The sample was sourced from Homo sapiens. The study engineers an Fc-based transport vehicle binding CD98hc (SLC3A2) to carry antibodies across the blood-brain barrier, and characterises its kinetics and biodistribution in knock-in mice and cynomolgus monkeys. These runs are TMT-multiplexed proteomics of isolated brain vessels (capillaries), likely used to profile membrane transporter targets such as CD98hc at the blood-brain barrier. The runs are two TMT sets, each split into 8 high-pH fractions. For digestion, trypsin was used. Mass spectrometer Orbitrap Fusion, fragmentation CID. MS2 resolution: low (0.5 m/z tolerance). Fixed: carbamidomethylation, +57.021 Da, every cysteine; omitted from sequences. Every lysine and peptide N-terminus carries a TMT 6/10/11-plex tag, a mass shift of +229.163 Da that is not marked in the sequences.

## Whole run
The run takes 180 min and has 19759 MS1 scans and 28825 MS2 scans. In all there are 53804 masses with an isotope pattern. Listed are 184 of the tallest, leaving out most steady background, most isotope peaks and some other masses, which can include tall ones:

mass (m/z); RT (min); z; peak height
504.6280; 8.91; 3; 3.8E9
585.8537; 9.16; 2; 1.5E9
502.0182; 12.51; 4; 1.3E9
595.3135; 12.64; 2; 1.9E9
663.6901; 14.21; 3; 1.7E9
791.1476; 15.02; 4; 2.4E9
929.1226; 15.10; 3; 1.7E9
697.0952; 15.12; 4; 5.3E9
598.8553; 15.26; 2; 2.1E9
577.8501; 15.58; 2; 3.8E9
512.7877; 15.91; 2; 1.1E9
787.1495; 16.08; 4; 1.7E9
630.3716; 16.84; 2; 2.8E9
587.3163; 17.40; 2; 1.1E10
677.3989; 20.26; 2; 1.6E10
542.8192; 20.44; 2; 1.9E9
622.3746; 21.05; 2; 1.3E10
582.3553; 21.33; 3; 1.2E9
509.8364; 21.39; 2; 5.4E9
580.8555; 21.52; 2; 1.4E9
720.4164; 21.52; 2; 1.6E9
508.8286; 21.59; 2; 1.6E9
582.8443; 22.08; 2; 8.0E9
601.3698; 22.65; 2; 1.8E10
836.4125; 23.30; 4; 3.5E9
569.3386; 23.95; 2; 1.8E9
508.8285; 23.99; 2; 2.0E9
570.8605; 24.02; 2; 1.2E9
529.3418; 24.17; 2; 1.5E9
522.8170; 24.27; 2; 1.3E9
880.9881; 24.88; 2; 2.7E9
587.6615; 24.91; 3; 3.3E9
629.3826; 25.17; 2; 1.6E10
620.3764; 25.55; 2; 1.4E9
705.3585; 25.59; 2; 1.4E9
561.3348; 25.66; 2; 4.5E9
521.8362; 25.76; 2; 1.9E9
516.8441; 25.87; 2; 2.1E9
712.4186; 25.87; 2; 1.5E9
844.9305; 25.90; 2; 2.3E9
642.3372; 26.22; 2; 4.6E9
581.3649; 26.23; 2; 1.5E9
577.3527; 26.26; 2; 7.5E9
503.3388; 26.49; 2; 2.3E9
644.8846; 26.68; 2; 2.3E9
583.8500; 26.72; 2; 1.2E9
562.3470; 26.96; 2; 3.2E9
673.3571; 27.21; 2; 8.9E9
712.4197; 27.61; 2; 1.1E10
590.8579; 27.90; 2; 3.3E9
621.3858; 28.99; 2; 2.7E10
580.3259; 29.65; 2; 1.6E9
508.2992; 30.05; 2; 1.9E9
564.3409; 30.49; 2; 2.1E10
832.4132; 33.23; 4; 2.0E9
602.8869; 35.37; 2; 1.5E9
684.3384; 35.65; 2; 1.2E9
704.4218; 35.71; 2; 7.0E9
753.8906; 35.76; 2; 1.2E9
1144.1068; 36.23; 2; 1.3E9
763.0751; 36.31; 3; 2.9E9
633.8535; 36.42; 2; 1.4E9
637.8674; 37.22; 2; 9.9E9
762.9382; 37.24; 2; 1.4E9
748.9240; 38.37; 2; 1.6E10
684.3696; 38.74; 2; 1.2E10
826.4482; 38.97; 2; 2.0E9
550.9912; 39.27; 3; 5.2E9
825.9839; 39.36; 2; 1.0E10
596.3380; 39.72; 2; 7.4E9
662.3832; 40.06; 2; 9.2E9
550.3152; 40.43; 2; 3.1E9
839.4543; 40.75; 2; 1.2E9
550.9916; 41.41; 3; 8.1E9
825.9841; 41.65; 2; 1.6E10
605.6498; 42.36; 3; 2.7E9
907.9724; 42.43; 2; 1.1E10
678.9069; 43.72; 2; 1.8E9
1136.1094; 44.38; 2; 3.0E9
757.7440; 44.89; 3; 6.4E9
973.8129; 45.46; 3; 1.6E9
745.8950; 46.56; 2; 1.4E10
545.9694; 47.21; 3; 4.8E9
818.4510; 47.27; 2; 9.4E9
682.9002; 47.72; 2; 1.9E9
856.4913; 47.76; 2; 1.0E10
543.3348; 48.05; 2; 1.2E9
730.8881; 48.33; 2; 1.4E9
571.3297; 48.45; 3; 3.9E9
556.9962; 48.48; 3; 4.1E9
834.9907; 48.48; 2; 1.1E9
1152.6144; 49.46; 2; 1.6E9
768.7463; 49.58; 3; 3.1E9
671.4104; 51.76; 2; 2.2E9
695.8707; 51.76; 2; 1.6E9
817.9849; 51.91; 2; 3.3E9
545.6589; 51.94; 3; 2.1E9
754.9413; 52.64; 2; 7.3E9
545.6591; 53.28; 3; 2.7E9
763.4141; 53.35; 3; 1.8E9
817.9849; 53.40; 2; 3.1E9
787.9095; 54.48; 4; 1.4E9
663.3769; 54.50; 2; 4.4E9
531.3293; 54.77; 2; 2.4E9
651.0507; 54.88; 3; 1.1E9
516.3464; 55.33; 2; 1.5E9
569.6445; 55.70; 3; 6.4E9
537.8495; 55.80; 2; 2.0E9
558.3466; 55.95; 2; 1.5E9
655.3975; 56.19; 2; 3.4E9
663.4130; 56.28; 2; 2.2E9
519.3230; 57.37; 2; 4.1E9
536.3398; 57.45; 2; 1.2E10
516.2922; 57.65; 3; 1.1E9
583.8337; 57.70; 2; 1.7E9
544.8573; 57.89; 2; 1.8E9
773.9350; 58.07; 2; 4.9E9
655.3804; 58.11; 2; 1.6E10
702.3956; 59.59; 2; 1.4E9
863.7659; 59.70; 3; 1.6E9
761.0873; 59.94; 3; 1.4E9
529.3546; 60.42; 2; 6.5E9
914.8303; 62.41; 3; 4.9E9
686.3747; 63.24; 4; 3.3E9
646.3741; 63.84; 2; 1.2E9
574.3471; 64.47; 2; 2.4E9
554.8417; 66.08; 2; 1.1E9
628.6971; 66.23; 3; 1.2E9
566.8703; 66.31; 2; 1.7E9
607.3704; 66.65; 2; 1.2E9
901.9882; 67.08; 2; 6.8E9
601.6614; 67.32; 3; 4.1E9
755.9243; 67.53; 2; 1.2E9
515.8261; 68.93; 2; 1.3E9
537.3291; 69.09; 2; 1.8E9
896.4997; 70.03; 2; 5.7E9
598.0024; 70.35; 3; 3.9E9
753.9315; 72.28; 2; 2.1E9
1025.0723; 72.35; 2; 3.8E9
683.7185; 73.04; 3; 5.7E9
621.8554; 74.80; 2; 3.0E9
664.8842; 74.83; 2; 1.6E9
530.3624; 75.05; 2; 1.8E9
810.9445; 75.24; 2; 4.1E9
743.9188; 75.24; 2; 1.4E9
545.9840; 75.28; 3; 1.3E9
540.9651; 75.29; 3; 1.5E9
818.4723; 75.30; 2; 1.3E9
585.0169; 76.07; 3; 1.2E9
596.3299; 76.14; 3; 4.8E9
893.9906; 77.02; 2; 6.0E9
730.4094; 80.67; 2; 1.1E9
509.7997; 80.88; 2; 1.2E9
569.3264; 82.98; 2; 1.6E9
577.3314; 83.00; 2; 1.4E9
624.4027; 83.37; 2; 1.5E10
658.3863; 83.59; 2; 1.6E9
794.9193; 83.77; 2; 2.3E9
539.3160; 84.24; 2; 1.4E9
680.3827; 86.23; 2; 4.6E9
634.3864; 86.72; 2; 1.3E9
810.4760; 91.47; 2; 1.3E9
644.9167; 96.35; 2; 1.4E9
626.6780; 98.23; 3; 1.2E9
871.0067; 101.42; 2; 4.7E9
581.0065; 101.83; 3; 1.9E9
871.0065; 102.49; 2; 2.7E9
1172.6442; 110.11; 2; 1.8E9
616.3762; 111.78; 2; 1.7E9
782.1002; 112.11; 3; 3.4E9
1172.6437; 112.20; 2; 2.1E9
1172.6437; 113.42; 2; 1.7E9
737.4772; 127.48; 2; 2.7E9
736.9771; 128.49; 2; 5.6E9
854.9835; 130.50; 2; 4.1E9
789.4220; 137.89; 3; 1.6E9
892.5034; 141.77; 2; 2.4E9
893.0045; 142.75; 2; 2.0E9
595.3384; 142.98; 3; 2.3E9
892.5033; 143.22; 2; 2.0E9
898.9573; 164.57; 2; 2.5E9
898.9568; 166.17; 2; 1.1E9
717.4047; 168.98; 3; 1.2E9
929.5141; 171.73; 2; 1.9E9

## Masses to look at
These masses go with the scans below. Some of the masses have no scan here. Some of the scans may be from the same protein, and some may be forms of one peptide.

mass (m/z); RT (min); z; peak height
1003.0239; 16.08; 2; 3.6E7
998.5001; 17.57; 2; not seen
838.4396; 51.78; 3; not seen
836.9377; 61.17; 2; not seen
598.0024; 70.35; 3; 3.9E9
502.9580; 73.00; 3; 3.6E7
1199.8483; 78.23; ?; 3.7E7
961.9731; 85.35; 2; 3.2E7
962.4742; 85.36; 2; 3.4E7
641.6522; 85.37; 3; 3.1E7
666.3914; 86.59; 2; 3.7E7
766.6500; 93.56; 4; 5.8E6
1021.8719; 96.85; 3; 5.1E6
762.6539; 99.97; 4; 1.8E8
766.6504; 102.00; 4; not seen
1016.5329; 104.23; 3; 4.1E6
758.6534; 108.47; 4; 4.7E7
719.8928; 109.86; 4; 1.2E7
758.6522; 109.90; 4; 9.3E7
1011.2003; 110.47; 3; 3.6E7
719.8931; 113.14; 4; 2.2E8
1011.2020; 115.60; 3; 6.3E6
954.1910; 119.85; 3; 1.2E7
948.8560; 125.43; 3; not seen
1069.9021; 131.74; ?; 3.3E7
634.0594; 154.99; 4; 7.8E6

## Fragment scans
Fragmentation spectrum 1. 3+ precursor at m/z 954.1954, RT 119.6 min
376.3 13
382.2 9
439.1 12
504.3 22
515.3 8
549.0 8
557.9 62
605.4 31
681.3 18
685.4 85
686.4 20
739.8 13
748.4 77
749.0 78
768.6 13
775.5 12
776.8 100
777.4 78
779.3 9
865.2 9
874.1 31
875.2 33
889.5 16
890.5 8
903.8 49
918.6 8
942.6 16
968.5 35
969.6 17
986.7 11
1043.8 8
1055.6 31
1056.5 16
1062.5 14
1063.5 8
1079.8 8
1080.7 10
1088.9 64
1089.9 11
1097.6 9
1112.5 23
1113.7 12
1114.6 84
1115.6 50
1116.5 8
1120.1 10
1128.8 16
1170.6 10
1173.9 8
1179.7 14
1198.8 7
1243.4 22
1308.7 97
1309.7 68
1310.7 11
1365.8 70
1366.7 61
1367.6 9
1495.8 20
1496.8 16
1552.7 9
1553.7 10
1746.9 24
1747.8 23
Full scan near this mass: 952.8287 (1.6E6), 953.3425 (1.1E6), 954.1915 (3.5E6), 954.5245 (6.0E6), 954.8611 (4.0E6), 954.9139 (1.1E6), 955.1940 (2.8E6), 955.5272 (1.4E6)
Annotation: 376.3 is y1, 504.3 is y3, 515.3 is b3, 557.9 is y10++, 605.4 is y4, 685.4 is b5, 686.4 is b5 13C, 748.4 is y14++, 775.5 is y6, 776.8 is y15++, 865.2 is b17-H2O++, 874.1 is b17++, 875.2 is y17++, 889.5 is y7, 890.5 is y7 13C, 903.8 is y18++, 968.5 is b8, 969.6 is b8 13C, 986.7 is b20++, 1043.8 is b21++, 1055.6 is b9, 1056.5 is b9 13C, 1079.8 is y22-H2O++, 1088.9 is y22++, 1097.6 is y10-NH3, 1112.5 is b10, 1113.7 is b10 13C, 1114.6 is y10, 1115.6 is y10 13C, 1128.8 is b23++, 1173.9 is y24++, 1198.8 is b25-H2O++, 1243.4 is b26++, 1308.7 is b12, 1309.7 is b12 13C, 1365.8 is b13, 1366.7 is b13 13C, 1495.8 is y14, 1496.8 is y14 13C, 1552.7 is y15, 1553.7 is y15 13C, 1746.9 is b17, 1747.8 is b17 13C
Best candidate: GEVGLP[Oxidation]GLSGPVGPP[Oxidation]GNPGANGLTGAK
Conf.: uncertain
Runners-up: GEVGLP[Oxidation]GLSGPVGP[Oxidation]PGNPGANGLTGAK (outside chance)

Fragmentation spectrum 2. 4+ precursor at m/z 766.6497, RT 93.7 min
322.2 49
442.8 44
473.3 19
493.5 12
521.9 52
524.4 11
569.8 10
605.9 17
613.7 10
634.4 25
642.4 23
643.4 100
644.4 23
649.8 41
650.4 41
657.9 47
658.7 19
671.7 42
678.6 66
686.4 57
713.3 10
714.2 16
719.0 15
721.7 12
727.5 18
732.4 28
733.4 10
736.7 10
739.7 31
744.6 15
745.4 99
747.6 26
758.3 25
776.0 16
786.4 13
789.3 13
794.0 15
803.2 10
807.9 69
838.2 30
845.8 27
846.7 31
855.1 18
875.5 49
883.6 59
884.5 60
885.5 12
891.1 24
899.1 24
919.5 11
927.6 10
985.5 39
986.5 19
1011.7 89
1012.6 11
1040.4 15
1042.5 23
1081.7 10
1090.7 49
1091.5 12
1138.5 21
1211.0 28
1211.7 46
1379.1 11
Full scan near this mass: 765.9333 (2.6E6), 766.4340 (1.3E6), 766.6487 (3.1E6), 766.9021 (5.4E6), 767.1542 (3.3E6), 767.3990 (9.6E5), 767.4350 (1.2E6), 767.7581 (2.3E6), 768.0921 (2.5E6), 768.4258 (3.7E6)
Annotation: 322.2 is y4++, 442.8 is y7++, 473.3 is y2, 643.4 is y4, 644.4 is y4 13C, 649.8 is y11++, 678.6 is y12++, 732.4 is b6, 733.4 is b6 13C, 747.6 is b15++, 776.0 is b16++, 789.3 is b7, 855.1 is b18++, 883.6 is b19++, 884.5 is y7, 885.5 is y7 13C, 891.1 is y17++, 919.5 is y18++, 985.5 is b9, 986.5 is b9 13C, 1011.7 is y20++, 1040.4 is y21++, 1042.5 is b10, 1081.7 is b23-H2O++, 1090.7 is b23++, 1211.0 is b26++
Best candidate: GSDGSVGPVGP[Oxidation]AGPIGSAGPP[Oxidation]GFP[Oxidation]GAP[Oxidation]GPK
Conf.: outside chance
Runners-up: GSDGSVGPVGPAGP[Oxidation]IGSAGPP[Oxidation]GFP[Oxidation]GAP[Oxidation]GPK (outside chance); GSDGSVGPVGPAGPIGSAGP[Oxidation]P[Oxidation]GFP[Oxidation]GAP[Oxidation]GPK (outside chance)

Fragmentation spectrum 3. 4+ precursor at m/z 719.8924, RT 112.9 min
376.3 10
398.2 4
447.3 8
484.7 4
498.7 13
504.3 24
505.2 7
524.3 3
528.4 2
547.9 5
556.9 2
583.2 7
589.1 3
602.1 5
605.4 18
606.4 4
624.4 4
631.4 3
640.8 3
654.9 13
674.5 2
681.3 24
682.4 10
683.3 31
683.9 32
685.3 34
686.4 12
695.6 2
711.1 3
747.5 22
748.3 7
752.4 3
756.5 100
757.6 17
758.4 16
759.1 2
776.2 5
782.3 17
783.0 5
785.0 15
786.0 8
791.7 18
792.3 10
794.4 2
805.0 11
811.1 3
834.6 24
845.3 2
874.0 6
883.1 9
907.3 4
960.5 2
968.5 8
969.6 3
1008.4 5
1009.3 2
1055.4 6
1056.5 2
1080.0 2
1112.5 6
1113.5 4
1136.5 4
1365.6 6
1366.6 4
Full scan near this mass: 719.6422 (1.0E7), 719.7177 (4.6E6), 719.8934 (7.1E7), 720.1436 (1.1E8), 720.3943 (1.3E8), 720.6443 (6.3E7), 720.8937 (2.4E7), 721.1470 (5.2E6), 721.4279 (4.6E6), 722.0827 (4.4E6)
Annotation: 376.3 is y1, 398.2 is b2-H2O, 447.3 is y2, 504.3 is y3, 505.2 is y3 13C, 605.4 is y4, 606.4 is y4 13C, 654.9 is b12++, 683.3 is b13++, 685.3 is b5, 686.4 is b5 13C, 747.5 is y14-H2O++, 756.5 is y14++, 785.0 is y15++, 834.6 is y16++, 883.1 is y17++, 960.5 is y8, 968.5 is b8, 969.6 is b8 13C, 1055.4 is b9, 1056.5 is b9 13C, 1080.0 is b22++, 1136.5 is b23++, 1365.6 is b13, 1366.6 is b13 13C
Best candidate: GEVGLP[Oxidation]GLSGPVGPP[Oxidation]GNP[Oxidation]GANGLTGAK
Conf.: outside chance
Runners-up: none

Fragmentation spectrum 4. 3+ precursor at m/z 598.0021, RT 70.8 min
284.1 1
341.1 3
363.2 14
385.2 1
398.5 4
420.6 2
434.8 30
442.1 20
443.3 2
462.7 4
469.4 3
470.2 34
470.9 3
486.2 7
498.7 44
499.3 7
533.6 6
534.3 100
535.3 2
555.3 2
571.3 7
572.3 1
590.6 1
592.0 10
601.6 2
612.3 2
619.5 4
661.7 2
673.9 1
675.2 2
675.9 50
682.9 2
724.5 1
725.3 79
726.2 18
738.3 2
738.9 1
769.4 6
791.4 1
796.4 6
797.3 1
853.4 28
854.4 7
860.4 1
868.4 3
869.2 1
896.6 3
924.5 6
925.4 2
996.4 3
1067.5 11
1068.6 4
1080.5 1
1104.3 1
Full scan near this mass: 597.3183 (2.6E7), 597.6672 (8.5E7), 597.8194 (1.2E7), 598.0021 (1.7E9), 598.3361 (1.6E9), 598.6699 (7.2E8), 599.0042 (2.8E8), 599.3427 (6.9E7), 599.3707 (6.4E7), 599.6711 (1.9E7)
Annotation: 363.2 is y7++, 434.8 is b8++, 442.1 is y4, 443.3 is y4 13C, 462.7 is y10++, 470.2 is b9++, 486.2 is b4, 498.7 is b10++, 534.3 is b11++, 555.3 is y5, 592.0 is p-H2O+++, 612.3 is y6, 619.5 is b13++, 675.9 is b14++, 725.3 is y7, 726.2 is y7 13C, 769.4 is b7, 796.4 is y8, 797.3 is y8 13C, 853.4 is y9, 854.4 is y9 13C, 868.4 is b8, 869.2 is b8 13C, 924.5 is y10, 925.4 is y10 13C, 996.4 is b10, 1067.5 is b11, 1068.6 is b11 13C, 1080.5 is y12
Best candidate: GAAGLP[Oxidation]GVAGAP[Oxidation]GLP[Oxidation]GPR
Conf.: favoured
Runners-up: GAAGLP[Oxidation]GVAGAP[Oxidation]GLPGP[Oxidation]R (outside chance)

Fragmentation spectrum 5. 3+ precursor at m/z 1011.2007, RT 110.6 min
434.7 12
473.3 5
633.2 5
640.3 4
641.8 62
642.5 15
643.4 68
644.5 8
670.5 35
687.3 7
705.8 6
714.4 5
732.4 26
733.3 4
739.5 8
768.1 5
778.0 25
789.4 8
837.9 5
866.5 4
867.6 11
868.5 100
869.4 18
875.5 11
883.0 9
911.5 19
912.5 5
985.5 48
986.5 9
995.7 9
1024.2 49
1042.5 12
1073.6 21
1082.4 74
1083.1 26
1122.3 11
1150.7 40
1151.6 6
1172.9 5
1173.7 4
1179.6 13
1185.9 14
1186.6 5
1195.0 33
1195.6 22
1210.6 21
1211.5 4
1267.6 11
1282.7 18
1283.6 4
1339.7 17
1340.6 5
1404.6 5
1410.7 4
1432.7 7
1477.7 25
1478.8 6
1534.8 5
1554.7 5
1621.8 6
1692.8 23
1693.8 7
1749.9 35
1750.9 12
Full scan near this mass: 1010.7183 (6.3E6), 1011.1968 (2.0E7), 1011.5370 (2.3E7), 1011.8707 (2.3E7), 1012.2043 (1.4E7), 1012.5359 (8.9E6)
Annotation: 434.7 is y7++, 473.3 is y2, 633.2 is b5, 641.8 is y11++, 643.4 is y4, 644.5 is y4 13C, 670.5 is y12++, 705.8 is y13++, 732.4 is b6, 733.3 is b6 13C, 739.5 is b15++, 768.1 is b16++, 778.0 is y15++, 789.4 is b7, 837.9 is b18-H2O++, 866.5 is b19-H2O++, 868.5 is y7, 869.4 is y7 13C, 875.5 is b19++, 883.0 is y17++, 911.5 is y18++, 985.5 is b9, 986.5 is b9 13C, 995.7 is y20++, 1024.2 is y21++, 1042.5 is b10, 1073.6 is y22++ or b23-H2O++, 1082.4 is b23++, 1122.3 is y23++ or b24-H2O++, 1150.7 is y24++, 1195.0 is b26++, 1210.6 is b12, 1211.5 is b12 13C, 1267.6 is b13, 1282.7 is y11, 1283.6 is y11 13C, 1339.7 is y12, 1340.6 is y12 13C, 1410.7 is y13, 1477.7 is b15, 1478.8 is b15 13C, 1534.8 is b16, 1554.7 is y15, 1621.8 is b17, 1692.8 is b18, 1693.8 is b18 13C, 1749.9 is b19, 1750.9 is b19 13C
Best candidate: GSDGSVGPVGPAGPIGSAGPP[Oxidation]GFPGAP[Oxidation]GPK
Conf.: favoured
Runners-up: none

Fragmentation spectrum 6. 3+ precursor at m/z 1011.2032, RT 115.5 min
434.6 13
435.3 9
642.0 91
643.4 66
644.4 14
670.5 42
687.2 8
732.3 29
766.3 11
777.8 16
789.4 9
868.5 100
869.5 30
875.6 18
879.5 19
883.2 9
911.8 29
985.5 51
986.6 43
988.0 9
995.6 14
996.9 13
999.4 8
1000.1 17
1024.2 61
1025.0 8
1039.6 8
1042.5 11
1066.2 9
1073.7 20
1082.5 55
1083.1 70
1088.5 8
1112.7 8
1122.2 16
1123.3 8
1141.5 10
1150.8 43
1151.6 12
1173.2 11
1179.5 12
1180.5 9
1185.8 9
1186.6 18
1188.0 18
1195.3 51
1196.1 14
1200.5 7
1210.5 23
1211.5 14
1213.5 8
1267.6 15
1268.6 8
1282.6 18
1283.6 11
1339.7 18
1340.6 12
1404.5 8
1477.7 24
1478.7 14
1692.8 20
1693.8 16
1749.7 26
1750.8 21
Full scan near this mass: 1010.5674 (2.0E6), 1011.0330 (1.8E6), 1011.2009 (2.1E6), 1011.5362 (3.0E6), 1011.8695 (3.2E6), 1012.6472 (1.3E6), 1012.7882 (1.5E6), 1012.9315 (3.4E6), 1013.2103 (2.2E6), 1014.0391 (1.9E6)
Annotation: 642.0 is y11++, 643.4 is y4, 644.4 is y4 13C, 670.5 is y12++, 732.3 is b6, 777.8 is y15++, 789.4 is b7, 868.5 is y7, 869.5 is y7 13C, 875.6 is b19++, 883.2 is y17++, 911.8 is y18++, 985.5 is b9, 995.6 is y20++, 1000.1 is b22-H2O++, 1024.2 is y21++, 1042.5 is b10, 1073.7 is y22++ or b23-H2O++, 1082.5 is b23++, 1122.2 is y23++ or b24-H2O++, 1141.5 is y24-H2O++, 1150.8 is y24++, 1195.3 is b26++, 1200.5 is y25++, 1210.5 is b12, 1211.5 is b12 13C, 1267.6 is b13, 1268.6 is b13 13C, 1282.6 is y11, 1283.6 is y11 13C, 1339.7 is y12, 1340.6 is y12 13C, 1477.7 is b15, 1478.7 is b15 13C, 1692.8 is b18, 1693.8 is b18 13C, 1749.7 is b19, 1750.8 is b19 13C
Best candidate: GSDGSVGPVGPAGPIGSAGPP[Oxidation]GFPGAP[Oxidation]GPK
Conf.: outside chance
Runners-up: none

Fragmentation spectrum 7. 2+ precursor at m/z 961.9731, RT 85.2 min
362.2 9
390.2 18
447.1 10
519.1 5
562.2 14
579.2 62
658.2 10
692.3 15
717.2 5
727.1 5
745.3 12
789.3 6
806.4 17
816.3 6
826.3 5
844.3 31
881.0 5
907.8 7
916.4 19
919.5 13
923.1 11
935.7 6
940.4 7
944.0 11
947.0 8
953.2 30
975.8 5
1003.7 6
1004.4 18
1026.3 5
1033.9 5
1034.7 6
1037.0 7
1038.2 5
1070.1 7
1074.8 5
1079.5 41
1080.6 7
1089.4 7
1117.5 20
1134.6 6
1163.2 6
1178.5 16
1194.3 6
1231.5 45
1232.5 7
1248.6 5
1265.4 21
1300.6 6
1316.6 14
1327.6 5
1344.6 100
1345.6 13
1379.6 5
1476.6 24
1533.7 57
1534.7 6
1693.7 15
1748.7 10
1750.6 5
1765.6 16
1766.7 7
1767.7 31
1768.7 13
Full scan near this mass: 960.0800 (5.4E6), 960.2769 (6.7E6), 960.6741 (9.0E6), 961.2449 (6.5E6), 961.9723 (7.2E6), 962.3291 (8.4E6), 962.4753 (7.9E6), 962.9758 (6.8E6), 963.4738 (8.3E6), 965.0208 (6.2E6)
Annotation: 362.2 is a1, 390.2 is b1, 447.1 is b2, 562.2 is y5-NH3, 579.2 is y5, 658.2 is b4, 692.3 is y6, 717.2 is a5, 745.3 is b5, 789.3 is y7-NH3, 806.4 is y7, 816.3 is a6, 826.3 is b6-H2O, 844.3 is b6, 919.5 is y8, 953.2 is p-H2O++, 1004.4 is b7, 1079.5 is y9, 1080.6 is y9 13C, 1089.4 is a8, 1117.5 is b8, 1178.5 is y10, 1231.5 is b9, 1232.5 is b9 13C, 1248.6 is y11-NH3, 1265.4 is y11, 1316.6 is a10, 1327.6 is b10-NH3, 1344.6 is b10, 1345.6 is b10 13C, 1379.6 is y12, 1476.6 is y13, 1533.7 is y14, 1534.7 is y14 13C, 1748.7 is b14
Best candidate: CGPNSVCINLPGSYR
Conf.: secure
Runners-up: none

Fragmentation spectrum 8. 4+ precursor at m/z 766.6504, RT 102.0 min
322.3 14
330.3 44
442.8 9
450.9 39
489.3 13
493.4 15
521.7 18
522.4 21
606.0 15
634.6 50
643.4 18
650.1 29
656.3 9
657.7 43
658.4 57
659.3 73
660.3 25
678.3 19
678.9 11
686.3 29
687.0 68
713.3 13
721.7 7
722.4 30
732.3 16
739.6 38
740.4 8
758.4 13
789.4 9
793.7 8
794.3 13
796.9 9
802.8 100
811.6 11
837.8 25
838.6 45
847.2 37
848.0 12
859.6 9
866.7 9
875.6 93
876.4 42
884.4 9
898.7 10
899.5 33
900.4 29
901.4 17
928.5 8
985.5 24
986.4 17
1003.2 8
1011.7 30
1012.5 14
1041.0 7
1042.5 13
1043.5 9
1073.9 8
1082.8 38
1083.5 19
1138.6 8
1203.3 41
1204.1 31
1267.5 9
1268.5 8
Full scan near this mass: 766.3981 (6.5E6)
Annotation: 330.3 is y4++, 450.9 is y7++, 489.3 is y2 or b3, 659.3 is y4, 660.3 is y4 13C, 686.3 is y12++, 721.7 is y13++, 732.3 is b6, 739.6 is b15++, 789.4 is b7, 794.3 is y15++, 811.6 is b17++, 837.8 is b18-H2O++, 847.2 is b18++, 875.6 is b19++, 985.5 is b9, 986.4 is b9 13C, 1011.7 is y20++, 1042.5 is b10, 1043.5 is b10 13C, 1082.8 is b23++, 1138.6 is y23++, 1203.3 is b26++, 1267.5 is b13, 1268.5 is b13 13C
Best candidate: GSDGSVGPVGPAGPIGSAGPP[Oxidation]GFP[Oxidation]GAP[Oxidation]GP[Oxidation]K
Conf.: outside chance
Runners-up: none

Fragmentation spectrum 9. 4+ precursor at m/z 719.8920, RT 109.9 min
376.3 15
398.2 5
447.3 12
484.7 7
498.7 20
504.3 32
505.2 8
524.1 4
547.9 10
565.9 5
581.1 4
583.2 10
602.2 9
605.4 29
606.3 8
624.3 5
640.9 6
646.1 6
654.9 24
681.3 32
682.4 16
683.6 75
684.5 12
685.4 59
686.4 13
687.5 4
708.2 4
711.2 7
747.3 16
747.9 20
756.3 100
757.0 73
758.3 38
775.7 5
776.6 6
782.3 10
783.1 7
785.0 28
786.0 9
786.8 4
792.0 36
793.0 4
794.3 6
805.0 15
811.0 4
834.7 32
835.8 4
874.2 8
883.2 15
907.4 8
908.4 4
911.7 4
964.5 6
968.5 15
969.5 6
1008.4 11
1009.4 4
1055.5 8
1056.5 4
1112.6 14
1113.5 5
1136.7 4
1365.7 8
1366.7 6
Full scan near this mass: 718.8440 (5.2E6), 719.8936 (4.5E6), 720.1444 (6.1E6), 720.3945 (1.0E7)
Annotation: 376.3 is y1, 398.2 is b2-H2O, 447.3 is y2, 504.3 is y3, 505.2 is y3 13C, 565.9 is y10++, 605.4 is y4, 606.3 is y4 13C, 654.9 is b12++, 683.6 is b13++, 685.4 is b5, 686.4 is b5 13C, 747.9 is y14-NH3++ or y14-H2O++, 756.3 is y14++, 785.0 is y15++, 834.7 is y16++, 874.2 is b17++ or y17-H2O++, 883.2 is y17++, 911.7 is y18++, 968.5 is b8, 969.5 is b8 13C, 1055.5 is b9, 1056.5 is b9 13C, 1112.6 is b10, 1113.5 is b10 13C, 1136.7 is b23++, 1365.7 is b13, 1366.7 is b13 13C
Best candidate: GEVGLP[Oxidation]GLSGPVGPP[Oxidation]GNP[Oxidation]GANGLTGAK
Conf.: favoured
Runners-up: none

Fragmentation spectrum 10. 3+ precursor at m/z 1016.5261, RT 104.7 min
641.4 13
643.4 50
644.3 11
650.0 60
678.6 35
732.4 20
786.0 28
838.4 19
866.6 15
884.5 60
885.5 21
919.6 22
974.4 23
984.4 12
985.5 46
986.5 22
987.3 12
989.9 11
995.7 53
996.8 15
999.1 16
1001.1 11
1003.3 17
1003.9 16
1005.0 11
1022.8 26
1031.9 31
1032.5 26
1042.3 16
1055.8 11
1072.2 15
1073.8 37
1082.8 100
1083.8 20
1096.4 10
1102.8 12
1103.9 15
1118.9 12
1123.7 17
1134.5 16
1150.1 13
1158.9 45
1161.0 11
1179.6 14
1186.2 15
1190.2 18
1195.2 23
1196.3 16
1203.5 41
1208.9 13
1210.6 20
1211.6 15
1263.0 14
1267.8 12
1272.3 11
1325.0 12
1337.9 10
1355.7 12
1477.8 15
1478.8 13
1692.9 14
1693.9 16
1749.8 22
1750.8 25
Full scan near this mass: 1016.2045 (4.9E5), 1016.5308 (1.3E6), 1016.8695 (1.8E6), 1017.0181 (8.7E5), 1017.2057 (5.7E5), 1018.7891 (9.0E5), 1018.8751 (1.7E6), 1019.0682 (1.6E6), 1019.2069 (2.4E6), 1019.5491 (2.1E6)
Annotation: 643.4 is y4, 644.3 is y4 13C, 650.0 is y11++, 678.6 is y12++, 732.4 is b6, 786.0 is y15++, 866.6 is b19-H2O++ or y7-H2O, 884.5 is y7, 885.5 is y7 13C, 919.6 is y18++, 985.5 is b9, 986.5 is b9 13C, 1031.9 is y21++, 1073.8 is b23-H2O++, 1082.8 is b23++, 1158.9 is y24++, 1203.5 is b26++, 1210.6 is b12, 1211.6 is b12 13C, 1337.9 is y28++, 1355.7 is y12, 1477.8 is b15, 1478.8 is b15 13C, 1692.9 is b18, 1693.9 is b18 13C, 1749.8 is b19, 1750.8 is b19 13C
Best candidate: GSDGSVGPVGPAGPIGSAGPP[Oxidation]GFP[Oxidation]GAP[Oxidation]GPK
Conf.: outside chance
Runners-up: none

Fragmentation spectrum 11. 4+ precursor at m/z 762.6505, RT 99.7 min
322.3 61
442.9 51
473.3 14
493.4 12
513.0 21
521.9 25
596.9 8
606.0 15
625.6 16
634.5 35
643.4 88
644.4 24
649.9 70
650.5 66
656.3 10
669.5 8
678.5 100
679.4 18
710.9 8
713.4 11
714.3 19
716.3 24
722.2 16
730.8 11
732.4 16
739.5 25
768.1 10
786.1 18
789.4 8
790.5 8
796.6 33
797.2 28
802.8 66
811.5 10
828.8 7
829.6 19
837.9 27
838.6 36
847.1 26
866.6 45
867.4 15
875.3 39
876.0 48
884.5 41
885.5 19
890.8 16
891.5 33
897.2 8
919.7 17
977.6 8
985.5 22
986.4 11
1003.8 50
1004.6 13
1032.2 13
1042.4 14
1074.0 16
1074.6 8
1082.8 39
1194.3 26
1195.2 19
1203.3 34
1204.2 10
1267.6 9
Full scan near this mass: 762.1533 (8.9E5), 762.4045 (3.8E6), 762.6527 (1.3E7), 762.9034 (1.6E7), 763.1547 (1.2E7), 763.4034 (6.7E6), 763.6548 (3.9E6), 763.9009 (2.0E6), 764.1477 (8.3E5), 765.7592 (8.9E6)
Annotation: 322.3 is y4++, 442.9 is y7++, 473.3 is y2, 643.4 is y4, 644.4 is y4 13C, 649.9 is y11++, 678.5 is y12++, 714.3 is y5 or b6-H2O, 732.4 is b6, 739.5 is b15++, 768.1 is b16++, 786.1 is y15++, 789.4 is b7, 811.5 is b17++, 837.9 is b18-H2O++, 847.1 is b18++, 866.6 is b19-H2O++ or y7-H2O, 875.3 is b19++, 884.5 is y7, 885.5 is y7 13C, 890.8 is y17++, 919.7 is y18++, 985.5 is b9, 986.4 is b9 13C, 1003.8 is y20++, 1032.2 is y21++, 1042.4 is b10, 1082.8 is b23++, 1194.3 is b26-H2O++, 1203.3 is b26++, 1267.6 is b13
Best candidate: GSDGSVGPVGPAGPIGSAGPP[Oxidation]GFP[Oxidation]GAP[Oxidation]GPK
Conf.: outside chance
Runners-up: none

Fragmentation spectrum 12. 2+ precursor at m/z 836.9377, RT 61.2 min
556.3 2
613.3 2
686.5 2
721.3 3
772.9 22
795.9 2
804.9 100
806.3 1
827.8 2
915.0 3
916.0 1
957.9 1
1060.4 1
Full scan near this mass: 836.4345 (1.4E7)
Annotation: 556.3 is b4
Best candidate: GVGLGP[Oxidation]GPM[Oxidation]GLM[Oxidation]GPR
Conf.: outside chance
Runners-up: GVGLGP[Oxidation]GP[Oxidation]M[Oxidation]GLMGPR (outside chance); GVGLGP[Oxidation]GP[Oxidation]MGLM[Oxidation]GPR (outside chance); GVGLGP[Oxidation]GPMGLM[Oxidation]GP[Oxidation]R (outside chance)

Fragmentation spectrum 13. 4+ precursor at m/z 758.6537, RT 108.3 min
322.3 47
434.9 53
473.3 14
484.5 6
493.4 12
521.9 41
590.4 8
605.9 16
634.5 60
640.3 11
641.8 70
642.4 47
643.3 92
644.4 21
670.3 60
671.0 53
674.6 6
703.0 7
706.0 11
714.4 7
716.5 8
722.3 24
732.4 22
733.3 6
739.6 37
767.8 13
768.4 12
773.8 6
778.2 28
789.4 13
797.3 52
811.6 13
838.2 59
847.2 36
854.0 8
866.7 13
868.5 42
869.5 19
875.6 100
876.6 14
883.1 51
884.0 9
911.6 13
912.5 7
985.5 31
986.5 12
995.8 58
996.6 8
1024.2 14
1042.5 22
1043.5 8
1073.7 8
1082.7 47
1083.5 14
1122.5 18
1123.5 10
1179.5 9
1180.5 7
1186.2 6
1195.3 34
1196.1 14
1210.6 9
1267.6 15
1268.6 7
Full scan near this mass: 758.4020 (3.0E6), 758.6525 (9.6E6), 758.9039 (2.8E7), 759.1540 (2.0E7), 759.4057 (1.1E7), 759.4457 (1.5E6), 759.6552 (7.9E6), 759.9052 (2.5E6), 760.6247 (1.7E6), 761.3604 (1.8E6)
Annotation: 322.3 is y4++, 434.9 is y7++, 473.3 is y2, 605.9 is b12++, 641.8 is y11++, 643.3 is y4, 644.4 is y4 13C, 670.3 is y12++, 706.0 is y13++, 714.4 is y5, 732.4 is b6, 733.3 is b6 13C, 739.6 is b15++, 767.8 is b16++, 778.2 is y15++, 789.4 is b7, 811.6 is b17++, 838.2 is b18-H2O++, 847.2 is b18++, 868.5 is y7, 869.5 is y7 13C, 875.6 is b19++, 883.1 is y17++, 911.6 is y18++, 985.5 is b9, 986.5 is b9 13C, 995.8 is y20++, 1024.2 is y21++, 1042.5 is b10, 1043.5 is b10 13C, 1073.7 is y22++ or b23-H2O++, 1082.7 is b23++, 1186.2 is b26-H2O++, 1195.3 is b26++, 1210.6 is b12, 1267.6 is b13, 1268.6 is b13 13C
Best candidate: GSDGSVGPVGPAGPIGSAGPP[Oxidation]GFPGAP[Oxidation]GPK
Conf.: favoured
Runners-up: none

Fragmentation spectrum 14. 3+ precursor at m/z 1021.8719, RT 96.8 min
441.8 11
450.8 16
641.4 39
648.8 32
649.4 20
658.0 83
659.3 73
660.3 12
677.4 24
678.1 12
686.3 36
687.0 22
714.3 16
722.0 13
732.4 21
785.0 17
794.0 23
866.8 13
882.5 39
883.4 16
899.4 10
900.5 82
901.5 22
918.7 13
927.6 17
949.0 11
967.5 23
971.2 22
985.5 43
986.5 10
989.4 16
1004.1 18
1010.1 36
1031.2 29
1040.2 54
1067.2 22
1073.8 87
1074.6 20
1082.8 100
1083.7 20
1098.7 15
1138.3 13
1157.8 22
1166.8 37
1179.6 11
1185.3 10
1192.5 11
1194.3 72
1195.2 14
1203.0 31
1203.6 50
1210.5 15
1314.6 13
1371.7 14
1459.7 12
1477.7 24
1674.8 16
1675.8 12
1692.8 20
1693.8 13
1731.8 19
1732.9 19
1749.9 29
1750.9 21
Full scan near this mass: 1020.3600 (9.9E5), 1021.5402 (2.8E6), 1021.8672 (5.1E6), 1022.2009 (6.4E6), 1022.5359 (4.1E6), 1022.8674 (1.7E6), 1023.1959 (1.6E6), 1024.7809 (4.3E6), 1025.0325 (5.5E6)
Annotation: 450.8 is y7++, 641.4 is y4-H2O, 658.0 is y11++, 659.3 is y4, 660.3 is y4 13C, 686.3 is y12++, 714.3 is b6-H2O, 722.0 is y13++, 732.4 is b6, 785.0 is y15-H2O++, 794.0 is y15++, 882.5 is y7-H2O, 899.4 is y17++, 900.5 is y7, 901.5 is y7 13C, 918.7 is y18-H2O++, 927.6 is y18++, 967.5 is b9-H2O, 985.5 is b9, 986.5 is b9 13C, 1031.2 is y21-H2O++, 1040.2 is y21++, 1073.8 is b23-H2O++, 1082.8 is b23++, 1138.3 is y23++, 1166.8 is y24++, 1192.5 is b12-H2O, 1194.3 is b26-H2O++, 1203.0 is b26++, 1210.5 is b12, 1314.6 is y11, 1371.7 is y12, 1459.7 is b15-H2O, 1477.7 is b15, 1674.8 is b18-H2O, 1675.8 is b18-H2O 13C, 1692.8 is b18, 1693.8 is b18 13C, 1749.9 is b19, 1750.9 is b19 13C
Best candidate: GSDGSVGPVGPAGPIGSAGPP[Oxidation]GFP[Oxidation]GAP[Oxidation]GP[Oxidation]K
Conf.: outside chance
Runners-up: none

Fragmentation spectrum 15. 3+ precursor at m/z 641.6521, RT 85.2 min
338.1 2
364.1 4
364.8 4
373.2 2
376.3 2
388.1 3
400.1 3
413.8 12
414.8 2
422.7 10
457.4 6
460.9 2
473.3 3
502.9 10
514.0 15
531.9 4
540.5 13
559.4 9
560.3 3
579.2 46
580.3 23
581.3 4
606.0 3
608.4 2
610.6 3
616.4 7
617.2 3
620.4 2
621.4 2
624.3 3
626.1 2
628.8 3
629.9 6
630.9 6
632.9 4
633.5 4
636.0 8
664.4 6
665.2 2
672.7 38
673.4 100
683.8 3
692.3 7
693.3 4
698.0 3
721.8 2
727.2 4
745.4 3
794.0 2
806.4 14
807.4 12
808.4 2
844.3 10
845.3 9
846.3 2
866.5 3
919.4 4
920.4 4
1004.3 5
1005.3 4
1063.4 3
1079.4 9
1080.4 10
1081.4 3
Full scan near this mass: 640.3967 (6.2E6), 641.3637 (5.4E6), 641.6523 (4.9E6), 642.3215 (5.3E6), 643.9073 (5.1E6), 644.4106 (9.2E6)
The same neutral mass as scan 7, in a different charge state and at about the same time. Shared peaks include scan 7's b5, b6, b7, y5, y6, y7, y8 and y9.
Annotation: 338.1 is y2, 422.7 is b6++, 502.9 is b7++, 540.5 is y9++, 559.4 is b8++, 579.2 is y5, 580.3 is y5 13C, 672.7 is b10++, 692.3 is y6, 693.3 is y6 13C, 727.2 is b5-H2O, 745.4 is b5, 806.4 is y7, 844.3 is b6, 919.4 is y8, 1004.3 is b7, 1005.3 is b7 13C, 1079.4 is y9
Best candidate: CGPNSVCINLPGSYR
Conf.: secure
Runners-up: none

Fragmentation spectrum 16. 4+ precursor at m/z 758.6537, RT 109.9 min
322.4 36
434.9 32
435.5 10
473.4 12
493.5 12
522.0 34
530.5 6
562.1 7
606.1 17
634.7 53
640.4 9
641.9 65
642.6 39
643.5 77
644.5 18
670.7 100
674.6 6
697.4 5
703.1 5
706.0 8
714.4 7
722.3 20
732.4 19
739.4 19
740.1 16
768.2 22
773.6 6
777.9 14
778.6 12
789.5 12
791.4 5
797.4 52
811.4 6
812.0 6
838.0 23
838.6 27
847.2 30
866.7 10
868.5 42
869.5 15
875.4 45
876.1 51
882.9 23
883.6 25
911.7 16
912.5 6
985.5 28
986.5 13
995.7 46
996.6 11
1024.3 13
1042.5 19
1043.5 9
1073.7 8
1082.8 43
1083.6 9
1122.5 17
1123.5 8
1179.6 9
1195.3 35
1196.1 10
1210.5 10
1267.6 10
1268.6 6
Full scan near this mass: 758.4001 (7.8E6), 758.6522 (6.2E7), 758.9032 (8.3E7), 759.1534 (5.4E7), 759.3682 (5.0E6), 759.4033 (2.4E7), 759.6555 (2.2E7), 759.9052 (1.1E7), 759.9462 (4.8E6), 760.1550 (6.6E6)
Annotation: 322.4 is y4++, 434.9 is y7++, 473.4 is y2, 522.0 is b10++, 530.5 is y3, 641.9 is y11++, 643.5 is y4, 644.5 is y4 13C, 670.7 is y12++, 697.4 is y5-NH3, 706.0 is y13++, 732.4 is b6, 739.4 is b15++, 768.2 is b16++, 777.9 is y15++, 789.5 is b7, 811.4 is b17++, 838.0 is b18-H2O++, 847.2 is b18++, 866.7 is b19-H2O++, 868.5 is y7, 869.5 is y7 13C, 875.4 is b19++, 882.9 is y17++, 911.7 is y18++, 985.5 is b9, 986.5 is b9 13C, 995.7 is y20++, 1024.3 is y21++, 1042.5 is b10, 1043.5 is b10 13C, 1073.7 is y22++ or b23-H2O++, 1082.8 is b23++, 1195.3 is b26++, 1210.5 is b12, 1267.6 is b13, 1268.6 is b13 13C
Best candidate: GSDGSVGPVGPAGPIGSAGPP[Oxidation]GFPGAP[Oxidation]GPK
Conf.: favoured
Runners-up: none

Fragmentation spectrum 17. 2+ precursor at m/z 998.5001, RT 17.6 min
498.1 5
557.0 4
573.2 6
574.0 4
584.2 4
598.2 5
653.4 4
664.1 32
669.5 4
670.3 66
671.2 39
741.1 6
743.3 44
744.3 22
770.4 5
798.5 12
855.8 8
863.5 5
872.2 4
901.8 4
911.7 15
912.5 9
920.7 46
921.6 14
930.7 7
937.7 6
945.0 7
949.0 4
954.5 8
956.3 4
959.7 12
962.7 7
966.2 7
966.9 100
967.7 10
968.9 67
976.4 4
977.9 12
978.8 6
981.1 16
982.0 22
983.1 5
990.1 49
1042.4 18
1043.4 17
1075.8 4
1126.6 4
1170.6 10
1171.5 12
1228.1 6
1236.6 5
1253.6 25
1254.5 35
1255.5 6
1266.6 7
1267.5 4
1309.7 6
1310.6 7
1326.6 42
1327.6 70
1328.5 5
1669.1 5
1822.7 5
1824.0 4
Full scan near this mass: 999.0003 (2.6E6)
Annotation: 498.1 is b3, 573.2 is y5, 653.4 is b5-NH3, 664.1 is y13++, 670.3 is b5, 743.3 is y7, 744.3 is y7 13C, 770.4 is a7, 798.5 is b7, 855.8 is y17++, 872.2 is y8, 911.7 is b17++, 954.5 is b8, 1042.4 is y10, 1236.6 is b11-NH3, 1253.6 is b11, 1309.7 is y13-NH3, 1326.6 is y13
Best candidate: GPNGDAGRP[Oxidation]GEP[Oxidation]GLMGPR
Conf.: favoured
Runners-up: none

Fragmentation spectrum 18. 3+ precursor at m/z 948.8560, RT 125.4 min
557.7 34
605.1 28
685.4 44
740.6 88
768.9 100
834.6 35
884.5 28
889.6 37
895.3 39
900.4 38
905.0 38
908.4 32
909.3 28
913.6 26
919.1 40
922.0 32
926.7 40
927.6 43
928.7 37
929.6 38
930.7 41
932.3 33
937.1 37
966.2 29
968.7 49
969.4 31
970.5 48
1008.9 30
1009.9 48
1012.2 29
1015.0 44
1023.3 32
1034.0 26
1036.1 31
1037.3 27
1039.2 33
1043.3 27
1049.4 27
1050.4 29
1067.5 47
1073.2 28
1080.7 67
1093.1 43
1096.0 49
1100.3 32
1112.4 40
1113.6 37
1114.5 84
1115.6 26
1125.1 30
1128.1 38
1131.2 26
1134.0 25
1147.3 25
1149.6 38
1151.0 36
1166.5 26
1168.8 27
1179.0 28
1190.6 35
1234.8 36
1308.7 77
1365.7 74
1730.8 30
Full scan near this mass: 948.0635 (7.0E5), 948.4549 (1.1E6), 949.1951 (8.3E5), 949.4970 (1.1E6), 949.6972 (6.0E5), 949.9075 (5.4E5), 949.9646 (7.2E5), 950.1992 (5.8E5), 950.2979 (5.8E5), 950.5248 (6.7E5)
Annotation: 557.7 is y10++, 685.4 is b5, 740.6 is y14++, 768.9 is y15++, 889.6 is y7, 895.3 is y18++, 1080.7 is y22++, 1114.5 is y10, 1115.6 is y10 13C, 1190.6 is b25-H2O++, 1308.7 is b12, 1365.7 is b13
Best candidate: GEVGLP[Oxidation]GLSGPVGPPGNPGANGLTGAK
Conf.: outside chance
Runners-up: none

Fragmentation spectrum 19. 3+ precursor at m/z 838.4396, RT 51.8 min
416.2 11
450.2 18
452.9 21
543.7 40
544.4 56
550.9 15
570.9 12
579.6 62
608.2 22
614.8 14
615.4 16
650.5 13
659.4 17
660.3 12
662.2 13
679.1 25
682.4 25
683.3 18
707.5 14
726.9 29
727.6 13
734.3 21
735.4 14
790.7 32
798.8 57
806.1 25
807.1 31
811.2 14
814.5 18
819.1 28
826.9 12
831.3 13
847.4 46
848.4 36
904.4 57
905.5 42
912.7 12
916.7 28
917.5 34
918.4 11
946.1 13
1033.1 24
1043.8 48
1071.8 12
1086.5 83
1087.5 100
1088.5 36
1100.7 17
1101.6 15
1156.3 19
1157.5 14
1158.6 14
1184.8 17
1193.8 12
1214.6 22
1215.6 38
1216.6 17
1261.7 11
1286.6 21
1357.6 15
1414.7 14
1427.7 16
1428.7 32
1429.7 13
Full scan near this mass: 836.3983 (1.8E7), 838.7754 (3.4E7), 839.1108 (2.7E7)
Annotation: no ion series assigned
Best candidate: no reliable match

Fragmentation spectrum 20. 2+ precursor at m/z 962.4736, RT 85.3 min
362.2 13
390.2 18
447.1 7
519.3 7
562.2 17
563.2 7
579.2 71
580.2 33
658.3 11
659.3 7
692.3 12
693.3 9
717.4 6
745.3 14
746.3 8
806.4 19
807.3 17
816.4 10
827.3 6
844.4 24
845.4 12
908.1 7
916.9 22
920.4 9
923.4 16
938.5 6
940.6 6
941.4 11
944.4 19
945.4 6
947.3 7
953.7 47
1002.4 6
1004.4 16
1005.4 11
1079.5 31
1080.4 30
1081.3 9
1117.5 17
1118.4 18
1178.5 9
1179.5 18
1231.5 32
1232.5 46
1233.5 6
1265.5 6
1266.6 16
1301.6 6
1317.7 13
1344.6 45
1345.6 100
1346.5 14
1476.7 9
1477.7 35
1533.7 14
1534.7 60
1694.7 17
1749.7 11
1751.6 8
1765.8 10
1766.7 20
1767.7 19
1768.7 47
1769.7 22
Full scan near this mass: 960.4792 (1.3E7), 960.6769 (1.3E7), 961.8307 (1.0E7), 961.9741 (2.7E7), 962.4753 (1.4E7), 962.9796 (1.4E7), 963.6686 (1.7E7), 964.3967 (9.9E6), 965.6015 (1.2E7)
Compared with scan 15, this peptide measures about 1.00 Da heavier. Recurring here: scan 15's b5, b6, b7, y5 and y6.
Annotation: 362.2 is a1, 390.2 is b1, 447.1 is b2, 562.2 is y5-NH3, 563.2 is y5-NH3 13C, 579.2 is y5, 580.2 is y5 13C, 658.3 is b4, 692.3 is y6, 717.4 is a5, 745.3 is b5, 746.3 is b5 13C, 807.3 is y7, 816.4 is a6, 827.3 is b6-NH3, 844.4 is b6, 845.4 is b6 13C, 920.4 is y8, 953.7 is p-H2O++, 1004.4 is b7, 1005.4 is b7 13C, 1080.4 is y9, 1081.3 is y9 13C, 1117.5 is b8, 1179.5 is y10, 1232.5 is b9, 1233.5 is b9 13C, 1266.6 is y11, 1345.6 is b10, 1346.5 is b10 13C, 1477.7 is y13, 1534.7 is y14, 1749.7 is b14
Best candidate: CGPNSVCIN[Deamidated]LPGSYR
Conf.: favoured
Runners-up: none

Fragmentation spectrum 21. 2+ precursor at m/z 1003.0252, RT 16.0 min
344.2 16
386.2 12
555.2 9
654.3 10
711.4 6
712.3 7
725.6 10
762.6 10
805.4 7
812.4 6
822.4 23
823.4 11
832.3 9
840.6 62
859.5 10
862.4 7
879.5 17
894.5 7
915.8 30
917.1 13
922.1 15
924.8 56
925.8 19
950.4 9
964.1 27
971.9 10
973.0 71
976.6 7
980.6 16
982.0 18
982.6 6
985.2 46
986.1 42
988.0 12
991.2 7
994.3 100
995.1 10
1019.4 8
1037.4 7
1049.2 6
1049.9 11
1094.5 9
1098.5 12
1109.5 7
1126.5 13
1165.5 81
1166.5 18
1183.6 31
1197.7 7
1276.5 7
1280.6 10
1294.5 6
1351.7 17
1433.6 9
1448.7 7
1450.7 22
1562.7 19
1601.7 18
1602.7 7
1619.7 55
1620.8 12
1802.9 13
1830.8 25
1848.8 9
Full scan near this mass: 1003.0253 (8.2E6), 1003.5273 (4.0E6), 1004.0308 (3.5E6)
Annotation: 386.2 is b1, 555.2 is y5, 654.3 is b4, 711.4 is b5, 805.4 is y8-NH3, 812.4 is a6, 822.4 is y8 or b6-H2O, 840.6 is b6, 859.5 is b17++, 862.4 is y9-NH3, 879.5 is y9, 894.5 is b7-NH3, 950.4 is y10 or b8-H2O, 994.3 is p-H2O++, 1019.4 is y11-H2O, 1094.5 is y12, 1098.5 is a10, 1109.5 is b10-NH3, 1126.5 is b10, 1165.5 is y13, 1183.6 is b11, 1276.5 is y14-H2O, 1280.6 is b12, 1294.5 is y14, 1351.7 is y15, 1433.6 is b14-NH3, 1448.7 is y16-NH3, 1450.7 is b14, 1562.7 is y17, 1601.7 is y18-H2O, 1619.7 is y18, 1620.8 is y18 13C, 1802.9 is a18, 1830.8 is b18
Best candidate: RGPNGEAGSAGPP[Oxidation]GPP[Oxidation]GLR
Conf.: favoured
Runners-up: none

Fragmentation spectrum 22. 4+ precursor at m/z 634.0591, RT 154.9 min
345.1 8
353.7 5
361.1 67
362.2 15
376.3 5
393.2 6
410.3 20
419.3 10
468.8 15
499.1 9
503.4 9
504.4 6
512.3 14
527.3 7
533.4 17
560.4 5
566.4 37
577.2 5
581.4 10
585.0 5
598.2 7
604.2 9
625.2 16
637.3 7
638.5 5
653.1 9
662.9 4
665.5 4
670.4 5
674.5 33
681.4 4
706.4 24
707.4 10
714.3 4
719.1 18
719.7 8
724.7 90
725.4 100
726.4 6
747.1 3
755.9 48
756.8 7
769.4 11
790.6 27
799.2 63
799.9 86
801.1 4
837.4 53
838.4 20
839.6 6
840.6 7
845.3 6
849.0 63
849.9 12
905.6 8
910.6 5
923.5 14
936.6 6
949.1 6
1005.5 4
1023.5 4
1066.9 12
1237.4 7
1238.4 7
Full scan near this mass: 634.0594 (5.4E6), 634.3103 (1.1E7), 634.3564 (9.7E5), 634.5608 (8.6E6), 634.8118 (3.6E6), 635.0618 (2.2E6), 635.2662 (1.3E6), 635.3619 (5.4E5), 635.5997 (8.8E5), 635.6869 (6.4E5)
Annotation: 361.1 is y2, 362.2 is y2 13C, 393.2 is b1, 419.3 is b5++, 468.8 is b6++, 533.4 is y12+++, 566.4 is y13+++, 577.2 is y4, 581.4 is y8++, 604.2 is y14+++, 637.3 is b3, 653.1 is b14+++, 674.5 is y10++, 706.4 is b4-H2O, 707.4 is b4-H2O 13C, 714.3 is y5, 725.4 is b16+++, 755.9 is y11++, 799.2 is y12++, 837.4 is b5, 838.4 is b5 13C, 849.0 is y13++, 905.6 is y14++, 910.6 is b13++, 936.6 is b6, 949.1 is y15++, 1005.5 is b7-H2O, 1023.5 is b7
Best candidate: YPFSIVSYADHFYHTDWR
Conf.: secure
Runners-up: none

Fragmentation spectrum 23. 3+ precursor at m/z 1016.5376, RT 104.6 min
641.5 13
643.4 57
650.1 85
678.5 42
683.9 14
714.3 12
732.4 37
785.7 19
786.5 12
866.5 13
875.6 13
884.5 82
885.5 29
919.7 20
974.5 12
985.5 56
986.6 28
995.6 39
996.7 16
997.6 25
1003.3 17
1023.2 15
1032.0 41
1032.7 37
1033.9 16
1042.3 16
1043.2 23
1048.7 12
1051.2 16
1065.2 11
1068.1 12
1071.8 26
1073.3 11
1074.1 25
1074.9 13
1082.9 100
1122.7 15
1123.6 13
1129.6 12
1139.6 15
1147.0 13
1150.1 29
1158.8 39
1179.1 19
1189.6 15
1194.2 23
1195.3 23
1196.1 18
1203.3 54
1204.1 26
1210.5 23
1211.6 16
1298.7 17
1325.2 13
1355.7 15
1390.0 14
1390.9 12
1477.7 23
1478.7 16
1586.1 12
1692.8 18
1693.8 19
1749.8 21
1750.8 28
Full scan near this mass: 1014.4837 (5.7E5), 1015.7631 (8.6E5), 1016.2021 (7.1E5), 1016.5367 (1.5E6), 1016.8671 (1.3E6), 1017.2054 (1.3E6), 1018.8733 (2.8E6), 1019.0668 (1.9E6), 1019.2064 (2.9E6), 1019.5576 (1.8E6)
Annotation: 643.4 is y4, 650.1 is y11++, 678.5 is y12++, 714.3 is b6-H2O or y5, 732.4 is b6, 785.7 is y15++, 866.5 is b19-H2O++ or y7-H2O, 875.6 is b19++, 884.5 is y7, 885.5 is y7 13C, 919.7 is y18++, 985.5 is b9, 986.6 is b9 13C, 1023.2 is y21-H2O++, 1032.0 is y21++, 1082.9 is b23++, 1139.6 is b11, 1158.8 is y24++, 1194.2 is b26-H2O++, 1203.3 is b26++, 1210.5 is b12, 1211.6 is b12 13C, 1298.7 is y11, 1355.7 is y12, 1477.7 is b15, 1478.7 is b15 13C, 1692.8 is b18, 1693.8 is b18 13C, 1749.8 is b19
Best candidate: GSDGSVGPVGPAGPIGSAGPP[Oxidation]GFP[Oxidation]GAP[Oxidation]GPK
Conf.: outside chance
Runners-up: none

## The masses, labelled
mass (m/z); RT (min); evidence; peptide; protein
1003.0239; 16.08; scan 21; RGPNGEAGSAGPP[Oxidation]GPP[Oxidation]GLR (uncertain); COL1A2, if the peptide is right
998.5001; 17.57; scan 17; GPNGDAGRP[Oxidation]GEP[Oxidation]GLMGPR (uncertain); COL1A2, if the peptide is right
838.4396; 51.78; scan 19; not assigned; -
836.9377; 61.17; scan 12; GVGLGP[Oxidation]GPM[Oxidation]GLM[Oxidation]GPR (only a guess); COL1A2, if the peptide is right
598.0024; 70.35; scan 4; GAAGLP[Oxidation]GVAGAP[Oxidation]GLP[Oxidation]GPR (uncertain); COL1A2, if the peptide is right
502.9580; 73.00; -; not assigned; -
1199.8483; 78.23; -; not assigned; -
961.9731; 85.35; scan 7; CGPNSVCINLPGSYR; NID2
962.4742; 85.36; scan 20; CGPNSVCIN[Deamidated]LPGSYR (uncertain); NID2, if the peptide is right
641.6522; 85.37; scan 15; CGPNSVCINLPGSYR; NID2
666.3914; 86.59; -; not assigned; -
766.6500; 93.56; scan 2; GSDGSVGPVGP[Oxidation]AGPIGSAGPP[Oxidation]GFP[Oxidation]GAP[Oxidation]GPK (only a guess); COL1A2, if the peptide is right
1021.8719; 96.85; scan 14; GSDGSVGPVGPAGPIGSAGPP[Oxidation]GFP[Oxidation]GAP[Oxidation]GP[Oxidation]K (only a guess); COL1A2, if the peptide is right
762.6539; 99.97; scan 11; GSDGSVGPVGPAGPIGSAGPP[Oxidation]GFP[Oxidation]GAP[Oxidation]GPK (only a guess); COL1A2, if the peptide is right
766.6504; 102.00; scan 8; GSDGSVGPVGPAGPIGSAGPP[Oxidation]GFP[Oxidation]GAP[Oxidation]GP[Oxidation]K (only a guess); COL1A2, if the peptide is right
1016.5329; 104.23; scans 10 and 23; GSDGSVGPVGPAGPIGSAGPP[Oxidation]GFP[Oxidation]GAP[Oxidation]GPK (only a guess); COL1A2, if the peptide is right
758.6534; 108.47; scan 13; GSDGSVGPVGPAGPIGSAGPP[Oxidation]GFPGAP[Oxidation]GPK (uncertain); COL1A2, if the peptide is right
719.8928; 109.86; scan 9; GEVGLP[Oxidation]GLSGPVGPP[Oxidation]GNP[Oxidation]GANGLTGAK (uncertain); COL1A2, if the peptide is right
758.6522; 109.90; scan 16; GSDGSVGPVGPAGPIGSAGPP[Oxidation]GFPGAP[Oxidation]GPK (uncertain); COL1A2, if the peptide is right
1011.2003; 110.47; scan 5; GSDGSVGPVGPAGPIGSAGPP[Oxidation]GFPGAP[Oxidation]GPK (uncertain); COL1A2, if the peptide is right
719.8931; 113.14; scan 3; GEVGLP[Oxidation]GLSGPVGPP[Oxidation]GNP[Oxidation]GANGLTGAK (only a guess); COL1A2, if the peptide is right
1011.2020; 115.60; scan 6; GSDGSVGPVGPAGPIGSAGPP[Oxidation]GFPGAP[Oxidation]GPK (only a guess); COL1A2, if the peptide is right
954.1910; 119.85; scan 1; GEVGLP[Oxidation]GLSGPVGPP[Oxidation]GNPGANGLTGAK (uncertain); COL1A2, if the peptide is right
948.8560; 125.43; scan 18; GEVGLP[Oxidation]GLSGPVGPPGNPGANGLTGAK (only a guess); COL1A2, if the peptide is right
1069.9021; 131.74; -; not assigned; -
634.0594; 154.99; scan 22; YPFSIVSYADHFYHTDWR; NID2

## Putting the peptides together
- Scans 7, 15 and 22: 2 peptides of Nidogen-2 (NID2, Q14112). These scans cover residues 812-826 and 1317-1334 of its 1375 residues. Scan 20 may belong here too.